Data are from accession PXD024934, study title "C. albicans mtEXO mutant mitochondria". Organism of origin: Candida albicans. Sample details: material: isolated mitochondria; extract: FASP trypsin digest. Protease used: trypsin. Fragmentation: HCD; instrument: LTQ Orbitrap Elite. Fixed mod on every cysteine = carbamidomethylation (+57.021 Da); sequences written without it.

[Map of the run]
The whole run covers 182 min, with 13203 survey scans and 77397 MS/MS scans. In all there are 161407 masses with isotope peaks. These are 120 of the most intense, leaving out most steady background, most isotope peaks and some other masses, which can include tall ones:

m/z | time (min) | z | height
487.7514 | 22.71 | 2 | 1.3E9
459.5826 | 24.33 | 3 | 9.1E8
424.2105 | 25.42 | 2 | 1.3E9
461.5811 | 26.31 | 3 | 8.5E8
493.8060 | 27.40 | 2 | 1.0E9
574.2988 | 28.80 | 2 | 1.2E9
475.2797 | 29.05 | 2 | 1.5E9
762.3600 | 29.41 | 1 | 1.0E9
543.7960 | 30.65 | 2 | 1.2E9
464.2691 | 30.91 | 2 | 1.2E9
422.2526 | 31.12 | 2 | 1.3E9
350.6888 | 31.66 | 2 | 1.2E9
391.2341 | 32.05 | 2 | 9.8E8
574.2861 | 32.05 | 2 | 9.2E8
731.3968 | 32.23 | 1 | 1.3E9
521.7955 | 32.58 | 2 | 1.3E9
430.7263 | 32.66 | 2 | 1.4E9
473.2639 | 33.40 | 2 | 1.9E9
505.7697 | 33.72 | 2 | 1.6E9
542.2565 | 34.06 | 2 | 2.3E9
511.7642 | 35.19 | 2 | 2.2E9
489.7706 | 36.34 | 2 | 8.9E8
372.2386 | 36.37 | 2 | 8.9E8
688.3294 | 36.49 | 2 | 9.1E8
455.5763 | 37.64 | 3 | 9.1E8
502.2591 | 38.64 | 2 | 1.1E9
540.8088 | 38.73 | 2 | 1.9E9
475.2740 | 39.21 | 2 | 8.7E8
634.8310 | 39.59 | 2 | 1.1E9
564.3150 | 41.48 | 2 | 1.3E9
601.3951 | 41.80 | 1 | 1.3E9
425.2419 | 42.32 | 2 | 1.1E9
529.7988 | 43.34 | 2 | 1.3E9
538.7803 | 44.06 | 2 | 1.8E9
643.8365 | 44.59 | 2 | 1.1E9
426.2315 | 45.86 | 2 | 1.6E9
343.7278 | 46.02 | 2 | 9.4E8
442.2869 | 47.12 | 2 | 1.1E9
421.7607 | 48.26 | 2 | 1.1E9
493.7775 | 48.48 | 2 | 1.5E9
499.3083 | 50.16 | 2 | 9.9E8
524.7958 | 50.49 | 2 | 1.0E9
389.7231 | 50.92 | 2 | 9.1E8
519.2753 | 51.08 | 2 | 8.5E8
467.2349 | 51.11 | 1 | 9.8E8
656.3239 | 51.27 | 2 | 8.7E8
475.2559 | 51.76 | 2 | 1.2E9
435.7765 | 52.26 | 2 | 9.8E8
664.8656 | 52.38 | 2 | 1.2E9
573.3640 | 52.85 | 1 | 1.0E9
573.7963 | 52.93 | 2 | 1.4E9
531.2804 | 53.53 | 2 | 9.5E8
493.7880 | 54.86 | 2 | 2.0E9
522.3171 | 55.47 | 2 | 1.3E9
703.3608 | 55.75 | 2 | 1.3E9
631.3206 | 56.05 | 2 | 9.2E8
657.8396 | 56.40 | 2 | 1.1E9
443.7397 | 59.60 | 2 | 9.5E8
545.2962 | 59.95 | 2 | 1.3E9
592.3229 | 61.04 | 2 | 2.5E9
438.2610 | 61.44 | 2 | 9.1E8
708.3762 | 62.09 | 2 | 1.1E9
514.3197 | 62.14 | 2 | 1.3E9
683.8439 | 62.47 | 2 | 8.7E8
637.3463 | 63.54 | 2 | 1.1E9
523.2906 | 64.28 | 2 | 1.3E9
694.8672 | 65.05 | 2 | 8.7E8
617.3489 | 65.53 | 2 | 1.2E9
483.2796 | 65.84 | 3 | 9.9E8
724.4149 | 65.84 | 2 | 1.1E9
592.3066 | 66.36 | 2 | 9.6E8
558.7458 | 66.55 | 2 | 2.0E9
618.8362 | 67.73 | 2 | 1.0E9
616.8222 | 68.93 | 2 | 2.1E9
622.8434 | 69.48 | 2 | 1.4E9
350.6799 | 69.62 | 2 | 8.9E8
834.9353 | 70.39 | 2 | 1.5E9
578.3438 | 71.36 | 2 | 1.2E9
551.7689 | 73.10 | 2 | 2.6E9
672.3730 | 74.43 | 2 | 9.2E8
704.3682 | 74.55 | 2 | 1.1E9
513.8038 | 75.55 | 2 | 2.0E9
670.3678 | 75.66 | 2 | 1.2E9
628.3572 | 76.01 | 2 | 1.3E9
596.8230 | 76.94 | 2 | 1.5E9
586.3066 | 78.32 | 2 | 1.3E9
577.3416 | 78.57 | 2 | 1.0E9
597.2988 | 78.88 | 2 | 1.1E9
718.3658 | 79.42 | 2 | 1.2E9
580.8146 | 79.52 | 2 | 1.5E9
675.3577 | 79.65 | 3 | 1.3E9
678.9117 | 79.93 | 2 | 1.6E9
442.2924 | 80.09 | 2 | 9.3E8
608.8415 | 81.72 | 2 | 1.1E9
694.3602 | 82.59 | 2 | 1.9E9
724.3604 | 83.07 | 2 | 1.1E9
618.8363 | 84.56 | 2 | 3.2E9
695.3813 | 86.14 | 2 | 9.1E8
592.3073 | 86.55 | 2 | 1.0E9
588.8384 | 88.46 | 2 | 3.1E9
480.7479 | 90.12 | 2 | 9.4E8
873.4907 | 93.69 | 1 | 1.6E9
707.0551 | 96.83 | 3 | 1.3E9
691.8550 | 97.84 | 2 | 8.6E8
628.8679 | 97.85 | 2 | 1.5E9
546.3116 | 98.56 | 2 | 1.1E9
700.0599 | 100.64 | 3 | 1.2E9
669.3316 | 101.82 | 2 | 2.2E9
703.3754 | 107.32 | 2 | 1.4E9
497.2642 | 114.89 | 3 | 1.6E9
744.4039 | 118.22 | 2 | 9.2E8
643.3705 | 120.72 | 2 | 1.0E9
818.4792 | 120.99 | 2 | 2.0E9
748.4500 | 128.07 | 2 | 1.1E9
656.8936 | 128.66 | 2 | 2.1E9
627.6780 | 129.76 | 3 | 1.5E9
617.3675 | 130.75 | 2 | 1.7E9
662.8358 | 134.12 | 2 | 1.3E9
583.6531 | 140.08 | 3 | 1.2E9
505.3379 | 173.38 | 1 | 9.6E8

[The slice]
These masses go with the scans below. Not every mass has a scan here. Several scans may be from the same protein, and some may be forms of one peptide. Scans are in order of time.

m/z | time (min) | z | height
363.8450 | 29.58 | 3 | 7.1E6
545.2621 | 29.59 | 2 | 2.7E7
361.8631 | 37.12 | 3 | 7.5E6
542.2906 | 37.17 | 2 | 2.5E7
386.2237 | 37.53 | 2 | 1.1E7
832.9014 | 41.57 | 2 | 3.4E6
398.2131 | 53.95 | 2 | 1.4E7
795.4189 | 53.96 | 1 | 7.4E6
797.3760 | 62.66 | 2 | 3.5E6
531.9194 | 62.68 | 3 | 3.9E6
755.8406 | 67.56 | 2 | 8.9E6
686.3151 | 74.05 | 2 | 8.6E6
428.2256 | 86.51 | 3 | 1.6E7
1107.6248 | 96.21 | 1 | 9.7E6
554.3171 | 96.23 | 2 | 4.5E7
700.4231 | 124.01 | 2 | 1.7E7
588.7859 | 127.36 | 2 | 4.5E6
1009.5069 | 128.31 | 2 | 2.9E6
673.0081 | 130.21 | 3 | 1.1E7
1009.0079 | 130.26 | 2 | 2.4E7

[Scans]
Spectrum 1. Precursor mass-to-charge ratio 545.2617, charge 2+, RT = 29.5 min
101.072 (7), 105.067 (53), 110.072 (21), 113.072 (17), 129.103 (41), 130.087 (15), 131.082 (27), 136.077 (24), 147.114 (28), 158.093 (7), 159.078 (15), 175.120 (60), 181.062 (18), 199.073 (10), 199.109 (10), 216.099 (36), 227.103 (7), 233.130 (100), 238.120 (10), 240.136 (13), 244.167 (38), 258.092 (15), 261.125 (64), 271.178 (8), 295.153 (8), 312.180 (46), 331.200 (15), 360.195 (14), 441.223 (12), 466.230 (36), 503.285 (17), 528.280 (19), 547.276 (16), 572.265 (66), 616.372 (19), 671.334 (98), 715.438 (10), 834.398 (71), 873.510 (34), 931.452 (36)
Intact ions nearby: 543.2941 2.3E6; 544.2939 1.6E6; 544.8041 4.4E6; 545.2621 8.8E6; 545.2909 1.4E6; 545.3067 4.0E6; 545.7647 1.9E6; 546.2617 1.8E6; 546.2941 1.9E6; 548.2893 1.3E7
Likeliest peptide: GTPYVMEHR (99%)
From: Dolichyl-diphosphooligosaccharide--protein glycotransferase (CAALFM_C505020CA, Q5AK26)
Peak assignments: {"110.072": "imm(H)", "131.082": "a2", "136.077": "imm(Y)", "158.093": "y1-NH3", "159.078": "b2", "175.120": "y1", "199.109": "int TP", "233.130": "int PY-CO", "238.120": "b3-H2O", "261.125": "int PY", "295.153": "y2-NH3", "312.180": "y2", "360.195": "int PYV", "441.223": "y3", "466.230": "y7^2+", "572.265": "y4", "671.334": "y5", "834.398": "y6", "931.452": "y7"}
Likely also present: SQGTVITASPK, 2+, precursor 544.81. Ions: y1 147.114, b2 216.099, y2 244.167, y3 331.200, y5 503.285, y6 616.372, y7 715.438, y9 873.510

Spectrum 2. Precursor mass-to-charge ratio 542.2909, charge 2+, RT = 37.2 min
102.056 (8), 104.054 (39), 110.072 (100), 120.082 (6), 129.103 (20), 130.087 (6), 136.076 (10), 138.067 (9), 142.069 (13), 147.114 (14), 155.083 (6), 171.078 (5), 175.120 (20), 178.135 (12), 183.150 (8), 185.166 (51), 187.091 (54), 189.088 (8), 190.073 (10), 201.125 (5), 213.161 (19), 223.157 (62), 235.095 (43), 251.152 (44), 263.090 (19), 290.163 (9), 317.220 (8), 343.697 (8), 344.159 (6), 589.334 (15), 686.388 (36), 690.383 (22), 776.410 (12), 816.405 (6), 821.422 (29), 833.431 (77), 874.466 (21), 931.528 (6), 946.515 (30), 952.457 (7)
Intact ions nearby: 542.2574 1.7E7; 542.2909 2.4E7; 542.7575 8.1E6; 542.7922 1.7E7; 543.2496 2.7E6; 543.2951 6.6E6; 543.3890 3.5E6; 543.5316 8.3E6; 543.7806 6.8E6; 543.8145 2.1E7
Likeliest peptide: HLGPNNYLR (99%)
From: Dolichyl-diphosphooligosaccharide--protein glycotransferase (CAALFM_C505020CA, Q5AK26)
Peak assignments: {"110.072": "imm(H)", "136.076": "imm(Y)", "155.083": "int GP", "175.120": "y1", "223.157": "a2", "251.152": "b2", "290.163": "b3-H2O", "776.410": "y6", "816.405": "y7-NH3", "833.431": "y7", "946.515": "y8"}
Likely also present: MMMTSGQAVK, 2+, precursor 542.26. Ions: y1 147.114, b2 263.090, y3 317.220, y6 589.334, y7 690.383, y8 821.422

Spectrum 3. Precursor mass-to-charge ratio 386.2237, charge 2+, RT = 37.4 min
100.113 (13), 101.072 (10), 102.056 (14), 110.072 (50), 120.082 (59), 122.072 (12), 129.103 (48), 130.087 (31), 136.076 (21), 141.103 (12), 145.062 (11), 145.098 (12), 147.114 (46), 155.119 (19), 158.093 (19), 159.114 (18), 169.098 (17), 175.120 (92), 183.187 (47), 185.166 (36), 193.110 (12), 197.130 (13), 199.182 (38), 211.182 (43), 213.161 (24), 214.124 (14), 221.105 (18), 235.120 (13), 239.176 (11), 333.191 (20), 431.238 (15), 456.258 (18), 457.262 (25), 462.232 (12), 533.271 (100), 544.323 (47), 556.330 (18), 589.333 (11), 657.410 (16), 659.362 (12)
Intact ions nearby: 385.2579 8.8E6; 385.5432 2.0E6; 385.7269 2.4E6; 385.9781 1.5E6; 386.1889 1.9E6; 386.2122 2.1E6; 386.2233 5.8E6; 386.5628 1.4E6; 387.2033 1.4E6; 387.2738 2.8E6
Likeliest peptide: SGELPIR (75%)
From: Smm1p (SMM1, A0A1D8PIL3), if the peptide is right
Peak assignments: {"102.056": "imm(E)", "145.062": "b2", "158.093": "y1-NH3", "175.120": "y1"}

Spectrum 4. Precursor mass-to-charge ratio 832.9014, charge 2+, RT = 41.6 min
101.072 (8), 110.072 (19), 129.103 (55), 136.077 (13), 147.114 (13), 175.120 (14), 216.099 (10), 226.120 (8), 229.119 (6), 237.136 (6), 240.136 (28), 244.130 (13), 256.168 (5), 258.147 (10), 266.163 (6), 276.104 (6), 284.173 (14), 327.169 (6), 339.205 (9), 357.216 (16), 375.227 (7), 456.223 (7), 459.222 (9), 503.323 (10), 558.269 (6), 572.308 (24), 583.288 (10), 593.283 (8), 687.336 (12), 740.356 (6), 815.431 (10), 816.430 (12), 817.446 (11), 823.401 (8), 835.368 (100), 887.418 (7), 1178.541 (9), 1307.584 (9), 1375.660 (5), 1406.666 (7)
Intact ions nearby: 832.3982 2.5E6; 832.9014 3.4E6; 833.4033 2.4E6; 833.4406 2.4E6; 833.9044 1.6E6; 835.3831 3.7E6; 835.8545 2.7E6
Likeliest peptide: EKVEYQFFHGDHK at M+1 (99%)
From: Dolichyl-diphosphooligosaccharide--protein glycotransferase (CAALFM_C505020CA, Q5AK26)
Peak assignments: {"101.072": "imm(Q)", "110.072": "imm(H)", "129.103": "y1-H2O", "136.077": "imm(Y)", "147.114": "y1", "240.136": "b2-H2O", "258.147": "b2", "266.163": "y2-H2O", "284.173": "y2", "339.205": "b3-H2O", "357.216": "b3", "456.223": "y4", "593.283": "y5", "740.356": "y6", "823.401": "precursor-H2O^2+", "887.418": "y7", "1178.541": "y9", "1307.584": "y10", "1406.666": "y11"}

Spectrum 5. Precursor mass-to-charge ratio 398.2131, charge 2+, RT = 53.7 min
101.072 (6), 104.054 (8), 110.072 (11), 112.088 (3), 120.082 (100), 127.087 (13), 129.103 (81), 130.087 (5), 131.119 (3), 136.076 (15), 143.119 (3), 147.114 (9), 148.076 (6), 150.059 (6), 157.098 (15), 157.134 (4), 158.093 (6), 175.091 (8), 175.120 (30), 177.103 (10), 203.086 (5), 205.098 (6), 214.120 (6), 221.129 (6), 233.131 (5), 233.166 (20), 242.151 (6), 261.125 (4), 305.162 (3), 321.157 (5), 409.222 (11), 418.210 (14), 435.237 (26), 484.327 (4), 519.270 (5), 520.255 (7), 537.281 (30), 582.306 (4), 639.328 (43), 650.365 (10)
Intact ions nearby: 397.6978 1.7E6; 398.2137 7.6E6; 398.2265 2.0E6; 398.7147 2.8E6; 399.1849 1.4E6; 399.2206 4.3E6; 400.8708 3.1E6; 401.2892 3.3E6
Likeliest peptide: GVGFPYR (90%)
From: Dolichyl-diphosphooligosaccharide--protein glycotransferase (CAALFM_C505020CA, Q5AK26)
Peak assignments: {"112.088": "imm(R-NH3)", "120.082": "imm(F)", "129.103": "a2", "136.076": "imm(Y)", "157.098": "b2", "158.093": "y1-NH3", "175.120": "y1", "177.103": "int GF-CO", "205.098": "int GF", "214.120": "b3", "233.131": "int PY-CO", "261.125": "int PY", "321.157": "y2-NH3", "418.210": "y3-NH3", "435.237": "y3", "582.306": "y4", "639.328": "y5"}

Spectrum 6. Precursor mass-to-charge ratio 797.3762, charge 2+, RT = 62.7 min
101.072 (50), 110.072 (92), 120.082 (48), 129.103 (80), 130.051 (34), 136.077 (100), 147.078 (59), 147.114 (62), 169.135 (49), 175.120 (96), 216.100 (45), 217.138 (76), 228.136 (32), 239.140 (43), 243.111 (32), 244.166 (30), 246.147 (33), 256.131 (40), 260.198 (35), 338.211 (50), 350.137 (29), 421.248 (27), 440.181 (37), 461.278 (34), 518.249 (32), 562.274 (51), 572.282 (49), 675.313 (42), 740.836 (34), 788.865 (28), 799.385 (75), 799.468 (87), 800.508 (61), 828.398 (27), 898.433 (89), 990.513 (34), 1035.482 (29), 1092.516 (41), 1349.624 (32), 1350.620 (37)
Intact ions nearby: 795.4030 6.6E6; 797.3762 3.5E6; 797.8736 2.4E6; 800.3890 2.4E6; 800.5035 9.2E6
Likeliest peptide: IMGEAGHGCMVYLR (90%)
From: GTP cyclohydrolase II (RIB1, Q5A1Y2)
Peak assignments: {"110.072": "imm(H)", "136.077": "imm(Y)", "175.120": "y1", "217.138": "a2", "518.249": "y8^2+", "675.313": "y12^2+", "740.836": "y13^2+", "788.865": "precursor-NH3^2+", "898.433": "y7", "1035.482": "y8", "1092.516": "y9", "1349.624": "y12", "1350.620": "y12 isotope"}

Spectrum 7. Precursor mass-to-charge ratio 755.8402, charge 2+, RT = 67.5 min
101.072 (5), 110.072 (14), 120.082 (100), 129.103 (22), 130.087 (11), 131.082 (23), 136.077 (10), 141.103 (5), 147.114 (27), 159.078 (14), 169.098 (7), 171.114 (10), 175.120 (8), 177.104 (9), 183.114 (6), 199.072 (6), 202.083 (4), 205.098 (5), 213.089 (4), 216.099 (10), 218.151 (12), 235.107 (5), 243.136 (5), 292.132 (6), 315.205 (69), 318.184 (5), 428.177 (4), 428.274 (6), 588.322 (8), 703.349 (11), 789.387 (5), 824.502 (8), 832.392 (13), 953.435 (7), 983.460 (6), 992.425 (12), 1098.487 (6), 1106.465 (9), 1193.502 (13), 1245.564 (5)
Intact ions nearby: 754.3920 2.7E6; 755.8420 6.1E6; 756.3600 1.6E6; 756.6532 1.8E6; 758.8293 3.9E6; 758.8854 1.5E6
Likeliest peptide: LGFSNCEDCLPAK (99%)
From: Protein disulfide isomerase (CAALFM_C209620WA, A0A1D8PII5)
Peak assignments: {"120.082": "imm(F)", "129.103": "y1-H2O", "130.087": "y1-NH3", "141.103": "int PA-CO", "147.114": "y1", "169.098": "int PA", "171.114": "b2", "177.104": "int GF-CO", "202.083": "int SN", "205.098": "int GF", "218.151": "y2", "235.107": "int FS", "292.132": "int GFS", "315.205": "y3", "318.184": "b3", "588.322": "y5", "703.349": "y6", "832.392": "y7", "992.425": "y8", "1106.465": "y9", "1193.502": "y10"}

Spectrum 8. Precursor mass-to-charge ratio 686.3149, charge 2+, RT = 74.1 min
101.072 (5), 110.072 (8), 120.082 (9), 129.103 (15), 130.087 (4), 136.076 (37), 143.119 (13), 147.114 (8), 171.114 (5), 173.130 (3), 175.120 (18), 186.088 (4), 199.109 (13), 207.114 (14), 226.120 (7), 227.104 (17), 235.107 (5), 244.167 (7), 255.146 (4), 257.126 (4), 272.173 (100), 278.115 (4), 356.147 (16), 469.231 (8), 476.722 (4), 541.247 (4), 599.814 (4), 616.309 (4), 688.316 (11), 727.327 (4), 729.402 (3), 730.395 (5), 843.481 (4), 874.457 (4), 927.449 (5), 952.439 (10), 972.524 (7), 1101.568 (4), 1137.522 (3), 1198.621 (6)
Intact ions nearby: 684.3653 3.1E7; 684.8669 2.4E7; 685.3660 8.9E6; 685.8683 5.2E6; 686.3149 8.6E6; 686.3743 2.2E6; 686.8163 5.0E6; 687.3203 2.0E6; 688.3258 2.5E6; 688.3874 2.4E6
Likeliest peptide: YAGGAPQWCFSK (90%)
From: Fumarylacetoacetase-like C-terminal domain-containing protein (CAALFM_C207980WA, A0A1D8PI10)
Peak assignments: {"101.072": "imm(Q)", "120.082": "imm(F)", "129.103": "y1-H2O", "130.087": "y1-NH3", "136.076": "imm(Y)", "147.114": "y1", "186.088": "int AGG", "207.114": "a2", "226.120": "int GAP", "235.107": "b2", "257.126": "int AGGA", "476.722": "y7^2+", "541.247": "y4", "727.327": "y5", "952.439": "y7", "1137.522": "y10"}

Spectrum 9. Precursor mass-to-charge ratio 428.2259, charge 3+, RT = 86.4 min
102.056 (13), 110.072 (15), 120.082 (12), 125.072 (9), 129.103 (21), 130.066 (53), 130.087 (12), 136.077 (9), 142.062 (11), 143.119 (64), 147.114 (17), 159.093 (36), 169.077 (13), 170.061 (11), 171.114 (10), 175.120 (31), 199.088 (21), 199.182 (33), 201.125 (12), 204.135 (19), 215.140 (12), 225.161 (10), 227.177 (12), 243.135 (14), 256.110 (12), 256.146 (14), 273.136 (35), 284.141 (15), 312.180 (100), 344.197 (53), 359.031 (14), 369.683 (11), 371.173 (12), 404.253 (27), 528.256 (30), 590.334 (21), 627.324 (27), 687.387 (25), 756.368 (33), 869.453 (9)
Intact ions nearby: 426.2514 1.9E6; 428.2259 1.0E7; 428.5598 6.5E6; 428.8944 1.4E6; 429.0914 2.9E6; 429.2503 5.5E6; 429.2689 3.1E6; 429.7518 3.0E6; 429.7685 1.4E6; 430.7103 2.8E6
Likeliest peptide: NWLIEVTDHR (99%)
From: Dolichyl-diphosphooligosaccharide--protein glycotransferase (CAALFM_C505020CA, Q5AK26)
Peak assignments: {"102.056": "imm(E)", "110.072": "imm(H)", "159.093": "imm(W)", "175.120": "y1", "273.136": "a2", "312.180": "y2", "369.683": "y6-H2O^2+", "528.256": "y4", "627.324": "y5", "756.368": "y6", "869.453": "y7"}

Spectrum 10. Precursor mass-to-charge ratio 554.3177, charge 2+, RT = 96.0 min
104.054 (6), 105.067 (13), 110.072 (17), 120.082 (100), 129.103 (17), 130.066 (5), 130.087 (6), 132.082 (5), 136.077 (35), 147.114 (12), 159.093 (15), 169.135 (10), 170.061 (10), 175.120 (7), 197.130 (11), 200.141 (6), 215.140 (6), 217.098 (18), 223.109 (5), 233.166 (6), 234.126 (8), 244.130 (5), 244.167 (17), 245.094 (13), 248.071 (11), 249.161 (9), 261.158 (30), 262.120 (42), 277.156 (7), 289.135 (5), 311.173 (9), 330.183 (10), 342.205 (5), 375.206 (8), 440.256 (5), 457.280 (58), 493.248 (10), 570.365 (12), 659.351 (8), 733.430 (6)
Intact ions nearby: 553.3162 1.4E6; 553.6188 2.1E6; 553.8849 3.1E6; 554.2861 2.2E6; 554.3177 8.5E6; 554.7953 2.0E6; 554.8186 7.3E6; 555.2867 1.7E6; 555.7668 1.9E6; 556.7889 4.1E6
Likeliest peptide: FNLYIPVNK (99%)
From: Dolichyl-diphosphooligosaccharide--protein glycotransferase (CAALFM_C505020CA, Q5AK26)
Peak assignments: {"120.082": "imm(F)", "129.103": "y1-H2O", "130.087": "y1-NH3", "136.077": "imm(Y)", "147.114": "y1", "169.135": "int PV-CO", "197.130": "int PV", "234.126": "a2", "244.130": "y2-NH3", "245.094": "b2-NH3", "249.161": "int LY-CO", "261.158": "y2", "262.120": "b2", "277.156": "int LY", "311.173": "int PVN", "375.206": "b3", "440.256": "y4-NH3", "457.280": "y4", "570.365": "y5", "733.430": "y6"}

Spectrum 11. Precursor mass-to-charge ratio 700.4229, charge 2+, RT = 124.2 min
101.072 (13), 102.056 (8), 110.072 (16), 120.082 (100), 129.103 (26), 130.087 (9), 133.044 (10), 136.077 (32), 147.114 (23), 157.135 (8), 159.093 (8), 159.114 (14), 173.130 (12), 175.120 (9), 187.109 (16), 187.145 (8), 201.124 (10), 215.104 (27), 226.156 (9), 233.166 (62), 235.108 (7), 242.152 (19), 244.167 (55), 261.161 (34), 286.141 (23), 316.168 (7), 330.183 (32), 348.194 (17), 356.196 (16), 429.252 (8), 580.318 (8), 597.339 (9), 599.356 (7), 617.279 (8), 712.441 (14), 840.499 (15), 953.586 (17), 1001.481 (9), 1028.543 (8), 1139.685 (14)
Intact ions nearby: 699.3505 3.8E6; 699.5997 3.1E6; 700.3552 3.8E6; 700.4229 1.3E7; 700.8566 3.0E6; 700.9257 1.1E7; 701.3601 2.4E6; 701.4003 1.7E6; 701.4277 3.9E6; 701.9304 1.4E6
Likeliest peptide: LFSVLQLQNIPK (99%)
From: Dolichyl-diphosphooligosaccharide--protein glycotransferase (CAALFM_C505020CA, Q5AK26)
Peak assignments: {"101.072": "imm(Q)", "120.082": "imm(F)", "129.103": "y1-H2O", "130.087": "y1-NH3", "147.114": "y1", "159.114": "int SV-CO", "187.109": "int SV", "226.156": "y2-H2O", "233.166": "a2", "235.108": "int FS", "242.152": "int LQ", "244.167": "y2", "261.161": "b2", "330.183": "b3-H2O", "348.194": "b3", "356.196": "int LQN", "429.252": "b4-H2O", "599.356": "y5", "712.441": "y6", "840.499": "y7", "953.586": "y8", "1139.685": "y10"}

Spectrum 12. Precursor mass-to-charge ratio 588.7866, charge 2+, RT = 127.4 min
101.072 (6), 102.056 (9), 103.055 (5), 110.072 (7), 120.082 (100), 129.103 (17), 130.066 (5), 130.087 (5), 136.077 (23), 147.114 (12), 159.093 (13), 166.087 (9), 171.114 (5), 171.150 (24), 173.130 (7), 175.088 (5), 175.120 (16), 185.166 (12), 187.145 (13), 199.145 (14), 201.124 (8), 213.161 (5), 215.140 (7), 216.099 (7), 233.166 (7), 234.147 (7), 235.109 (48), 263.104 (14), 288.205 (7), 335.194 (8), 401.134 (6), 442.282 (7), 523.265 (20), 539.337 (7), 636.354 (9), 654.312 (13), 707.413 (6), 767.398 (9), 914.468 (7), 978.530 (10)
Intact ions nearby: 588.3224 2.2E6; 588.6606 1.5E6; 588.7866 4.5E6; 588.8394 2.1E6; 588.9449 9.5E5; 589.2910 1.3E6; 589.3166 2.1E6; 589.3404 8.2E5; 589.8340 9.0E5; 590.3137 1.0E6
Likeliest peptide: DFFLDGFTSK (99%)
From: Transmembrane protein (CAALFM_C113750CA, Q5AKW5)
Peak assignments: {"120.082": "imm(F)", "129.103": "y1-H2O", "130.087": "y1-NH3", "147.114": "y1", "234.147": "y2", "235.109": "a2", "263.104": "b2", "335.194": "y3", "654.312": "y6", "767.398": "y7", "914.468": "y8"}

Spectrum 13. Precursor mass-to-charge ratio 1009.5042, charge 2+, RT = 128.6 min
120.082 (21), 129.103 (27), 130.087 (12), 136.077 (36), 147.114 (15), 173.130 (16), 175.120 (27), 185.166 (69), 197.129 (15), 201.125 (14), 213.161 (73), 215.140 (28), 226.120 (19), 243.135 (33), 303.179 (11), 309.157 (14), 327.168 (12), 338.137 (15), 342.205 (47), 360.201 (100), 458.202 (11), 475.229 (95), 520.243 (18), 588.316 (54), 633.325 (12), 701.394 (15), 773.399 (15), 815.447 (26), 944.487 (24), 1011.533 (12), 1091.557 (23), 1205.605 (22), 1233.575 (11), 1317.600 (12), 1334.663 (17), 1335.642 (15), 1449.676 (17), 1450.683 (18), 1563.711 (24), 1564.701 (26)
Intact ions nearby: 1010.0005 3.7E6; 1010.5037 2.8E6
Likeliest peptide: VLELNDENFENILN[Deamidated]GQR (99%)
From: Dolichyl-diphosphooligosaccharide--protein glycotransferase (CAALFM_C505020CA, Q5AK26)
Peak assignments: {"120.082": "imm(F)", "175.120": "y1", "185.166": "a2", "213.161": "b2", "215.140": "int LE-CO", "243.135": "int LE", "303.179": "y2", "342.205": "b3", "360.201": "y3", "458.202": "y4-NH3", "475.229": "y4", "588.316": "y5", "701.394": "y6", "815.447": "y7", "944.487": "y8", "1091.557": "y9", "1205.605": "y10", "1317.600": "b11", "1449.676": "y12", "1450.683": "y12 isotope", "1563.711": "y13"}

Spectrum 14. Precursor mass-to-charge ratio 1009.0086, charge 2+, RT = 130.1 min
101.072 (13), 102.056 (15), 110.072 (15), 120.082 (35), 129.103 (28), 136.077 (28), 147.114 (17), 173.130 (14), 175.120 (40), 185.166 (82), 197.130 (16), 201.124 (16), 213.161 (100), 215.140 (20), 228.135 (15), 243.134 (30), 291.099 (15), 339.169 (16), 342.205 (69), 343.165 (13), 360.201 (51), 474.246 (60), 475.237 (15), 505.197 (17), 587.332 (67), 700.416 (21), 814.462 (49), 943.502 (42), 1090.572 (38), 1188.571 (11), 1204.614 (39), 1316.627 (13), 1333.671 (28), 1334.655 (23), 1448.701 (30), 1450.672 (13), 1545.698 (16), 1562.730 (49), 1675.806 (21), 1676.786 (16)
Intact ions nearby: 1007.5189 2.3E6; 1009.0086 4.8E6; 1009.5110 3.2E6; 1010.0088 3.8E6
Relative to scan 13, this peptide measures about 0.99 Da lighter. The peaks in common include scan 13's b2, b3, y1 and y3. Shifted by that mass: scan 13's y4 to 474.246, y5 to 587.332, y6 to 700.416, y7 to 814.462, y8 to 943.502.
Likeliest peptide: VLELNDENFENILNGQR (99%)
From: Dolichyl-diphosphooligosaccharide--protein glycotransferase (CAALFM_C505020CA, Q5AK26)
Peak assignments: {"101.072": "imm(Q)", "102.056": "imm(E)", "120.082": "imm(F)", "175.120": "y1", "185.166": "a2", "213.161": "b2", "215.140": "int LE-CO", "228.135": "int LN", "243.134": "int LE", "342.205": "b3", "343.165": "int LND", "360.201": "y3", "474.246": "y4", "587.332": "y5", "700.416": "y6", "814.462": "y7", "943.502": "y8", "1090.572": "y9", "1204.614": "y10", "1316.627": "y11-NH3", "1333.671": "y11", "1545.698": "y13-NH3", "1562.730": "y13", "1675.806": "y14"}

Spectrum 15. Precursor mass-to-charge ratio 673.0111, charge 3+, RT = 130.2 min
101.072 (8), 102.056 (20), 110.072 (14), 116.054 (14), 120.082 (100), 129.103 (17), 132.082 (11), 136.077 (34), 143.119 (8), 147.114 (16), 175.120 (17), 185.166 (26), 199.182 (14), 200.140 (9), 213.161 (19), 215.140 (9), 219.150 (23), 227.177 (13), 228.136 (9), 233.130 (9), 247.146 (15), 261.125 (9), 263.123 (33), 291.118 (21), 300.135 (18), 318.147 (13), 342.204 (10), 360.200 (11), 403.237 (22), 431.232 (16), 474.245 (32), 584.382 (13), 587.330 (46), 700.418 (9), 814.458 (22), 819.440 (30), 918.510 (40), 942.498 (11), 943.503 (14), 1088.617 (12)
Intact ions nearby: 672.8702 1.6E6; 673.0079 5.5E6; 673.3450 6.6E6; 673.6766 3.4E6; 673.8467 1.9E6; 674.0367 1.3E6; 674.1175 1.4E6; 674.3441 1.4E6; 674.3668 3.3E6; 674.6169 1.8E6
Same neutral mass as scan 14, at another charge and at about the same time. Recurring here: that scan's b3, y1, y3, y4, y5, y6, y7 and y8.
Likeliest peptide: VLELNDENFENILNGQR (99%)
From: Dolichyl-diphosphooligosaccharide--protein glycotransferase (CAALFM_C505020CA, Q5AK26)
Peak assignments: {"101.072": "imm(Q)", "102.056": "imm(E)", "120.082": "imm(F)", "175.120": "y1", "185.166": "a2", "213.161": "b2", "342.204": "b3", "360.200": "y3", "474.245": "y4", "587.330": "y5", "700.418": "y6", "814.458": "y7", "943.503": "y8"}

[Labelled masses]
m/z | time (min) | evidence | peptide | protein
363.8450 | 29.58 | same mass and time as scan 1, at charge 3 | GTPYVMEHR | Dolichyl-diphosphooligosaccharide--protein glycotransferase (Q5AK26)
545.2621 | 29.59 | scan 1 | GTPYVMEHR | Dolichyl-diphosphooligosaccharide--protein glycotransferase (Q5AK26)
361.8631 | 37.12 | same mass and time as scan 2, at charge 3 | HLGPNNYLR | Dolichyl-diphosphooligosaccharide--protein glycotransferase (Q5AK26)
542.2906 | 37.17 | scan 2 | HLGPNNYLR | Dolichyl-diphosphooligosaccharide--protein glycotransferase (Q5AK26)
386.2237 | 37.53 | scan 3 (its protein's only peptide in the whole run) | SGELPIR (uncertain) | SMM1, if the peptide is right (rests on one peptide)
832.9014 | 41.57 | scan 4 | EKVEYQFFHGDHK at M+1 | Dolichyl-diphosphooligosaccharide--protein glycotransferase (Q5AK26)
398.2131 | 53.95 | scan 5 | GVGFPYR | Dolichyl-diphosphooligosaccharide--protein glycotransferase (Q5AK26)
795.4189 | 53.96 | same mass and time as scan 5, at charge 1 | GVGFPYR | Dolichyl-diphosphooligosaccharide--protein glycotransferase (Q5AK26)
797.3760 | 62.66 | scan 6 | IMGEAGHGCMVYLR | RIB1
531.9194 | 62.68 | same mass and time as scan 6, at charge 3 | IMGEAGHGCMVYLR | RIB1
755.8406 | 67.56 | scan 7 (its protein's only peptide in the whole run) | LGFSNCEDCLPAK | Protein disulfide isomerase (A0A1D8PII5) (rests on one peptide)
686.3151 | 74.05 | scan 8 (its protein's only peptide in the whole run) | YAGGAPQWCFSK | Fumarylacetoacetase-like C-terminal domain-containing protein (A0A1D8PI10) (rests on one peptide)
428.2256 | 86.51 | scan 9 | NWLIEVTDHR | Dolichyl-diphosphooligosaccharide--protein glycotransferase (Q5AK26)
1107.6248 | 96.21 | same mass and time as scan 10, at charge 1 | FNLYIPVNK | Dolichyl-diphosphooligosaccharide--protein glycotransferase (Q5AK26)
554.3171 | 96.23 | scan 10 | FNLYIPVNK | Dolichyl-diphosphooligosaccharide--protein glycotransferase (Q5AK26)
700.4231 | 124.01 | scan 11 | LFSVLQLQNIPK | Dolichyl-diphosphooligosaccharide--protein glycotransferase (Q5AK26)
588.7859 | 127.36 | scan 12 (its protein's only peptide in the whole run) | DFFLDGFTSK | Transmembrane protein (Q5AKW5) (rests on one peptide)
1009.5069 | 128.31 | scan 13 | VLELNDENFENILN[Deamidated]GQR | Dolichyl-diphosphooligosaccharide--protein glycotransferase (Q5AK26)
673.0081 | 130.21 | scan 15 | VLELNDENFENILNGQR | Dolichyl-diphosphooligosaccharide--protein glycotransferase (Q5AK26)
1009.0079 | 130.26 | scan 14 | VLELNDENFENILNGQR | Dolichyl-diphosphooligosaccharide--protein glycotransferase (Q5AK26)

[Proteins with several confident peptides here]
- Scans 1, 2, 4, 5, 9, 10, 11, 13, 14 and 15: 8 peptides of Dolichyl-diphosphooligosaccharide--protein glycotransferase (CAALFM_C505020CA, Q5AK26). These scans cover residues 91-107, 182-193, 202-223, 228-246, 302-310 and 385-391 of its 396 residues.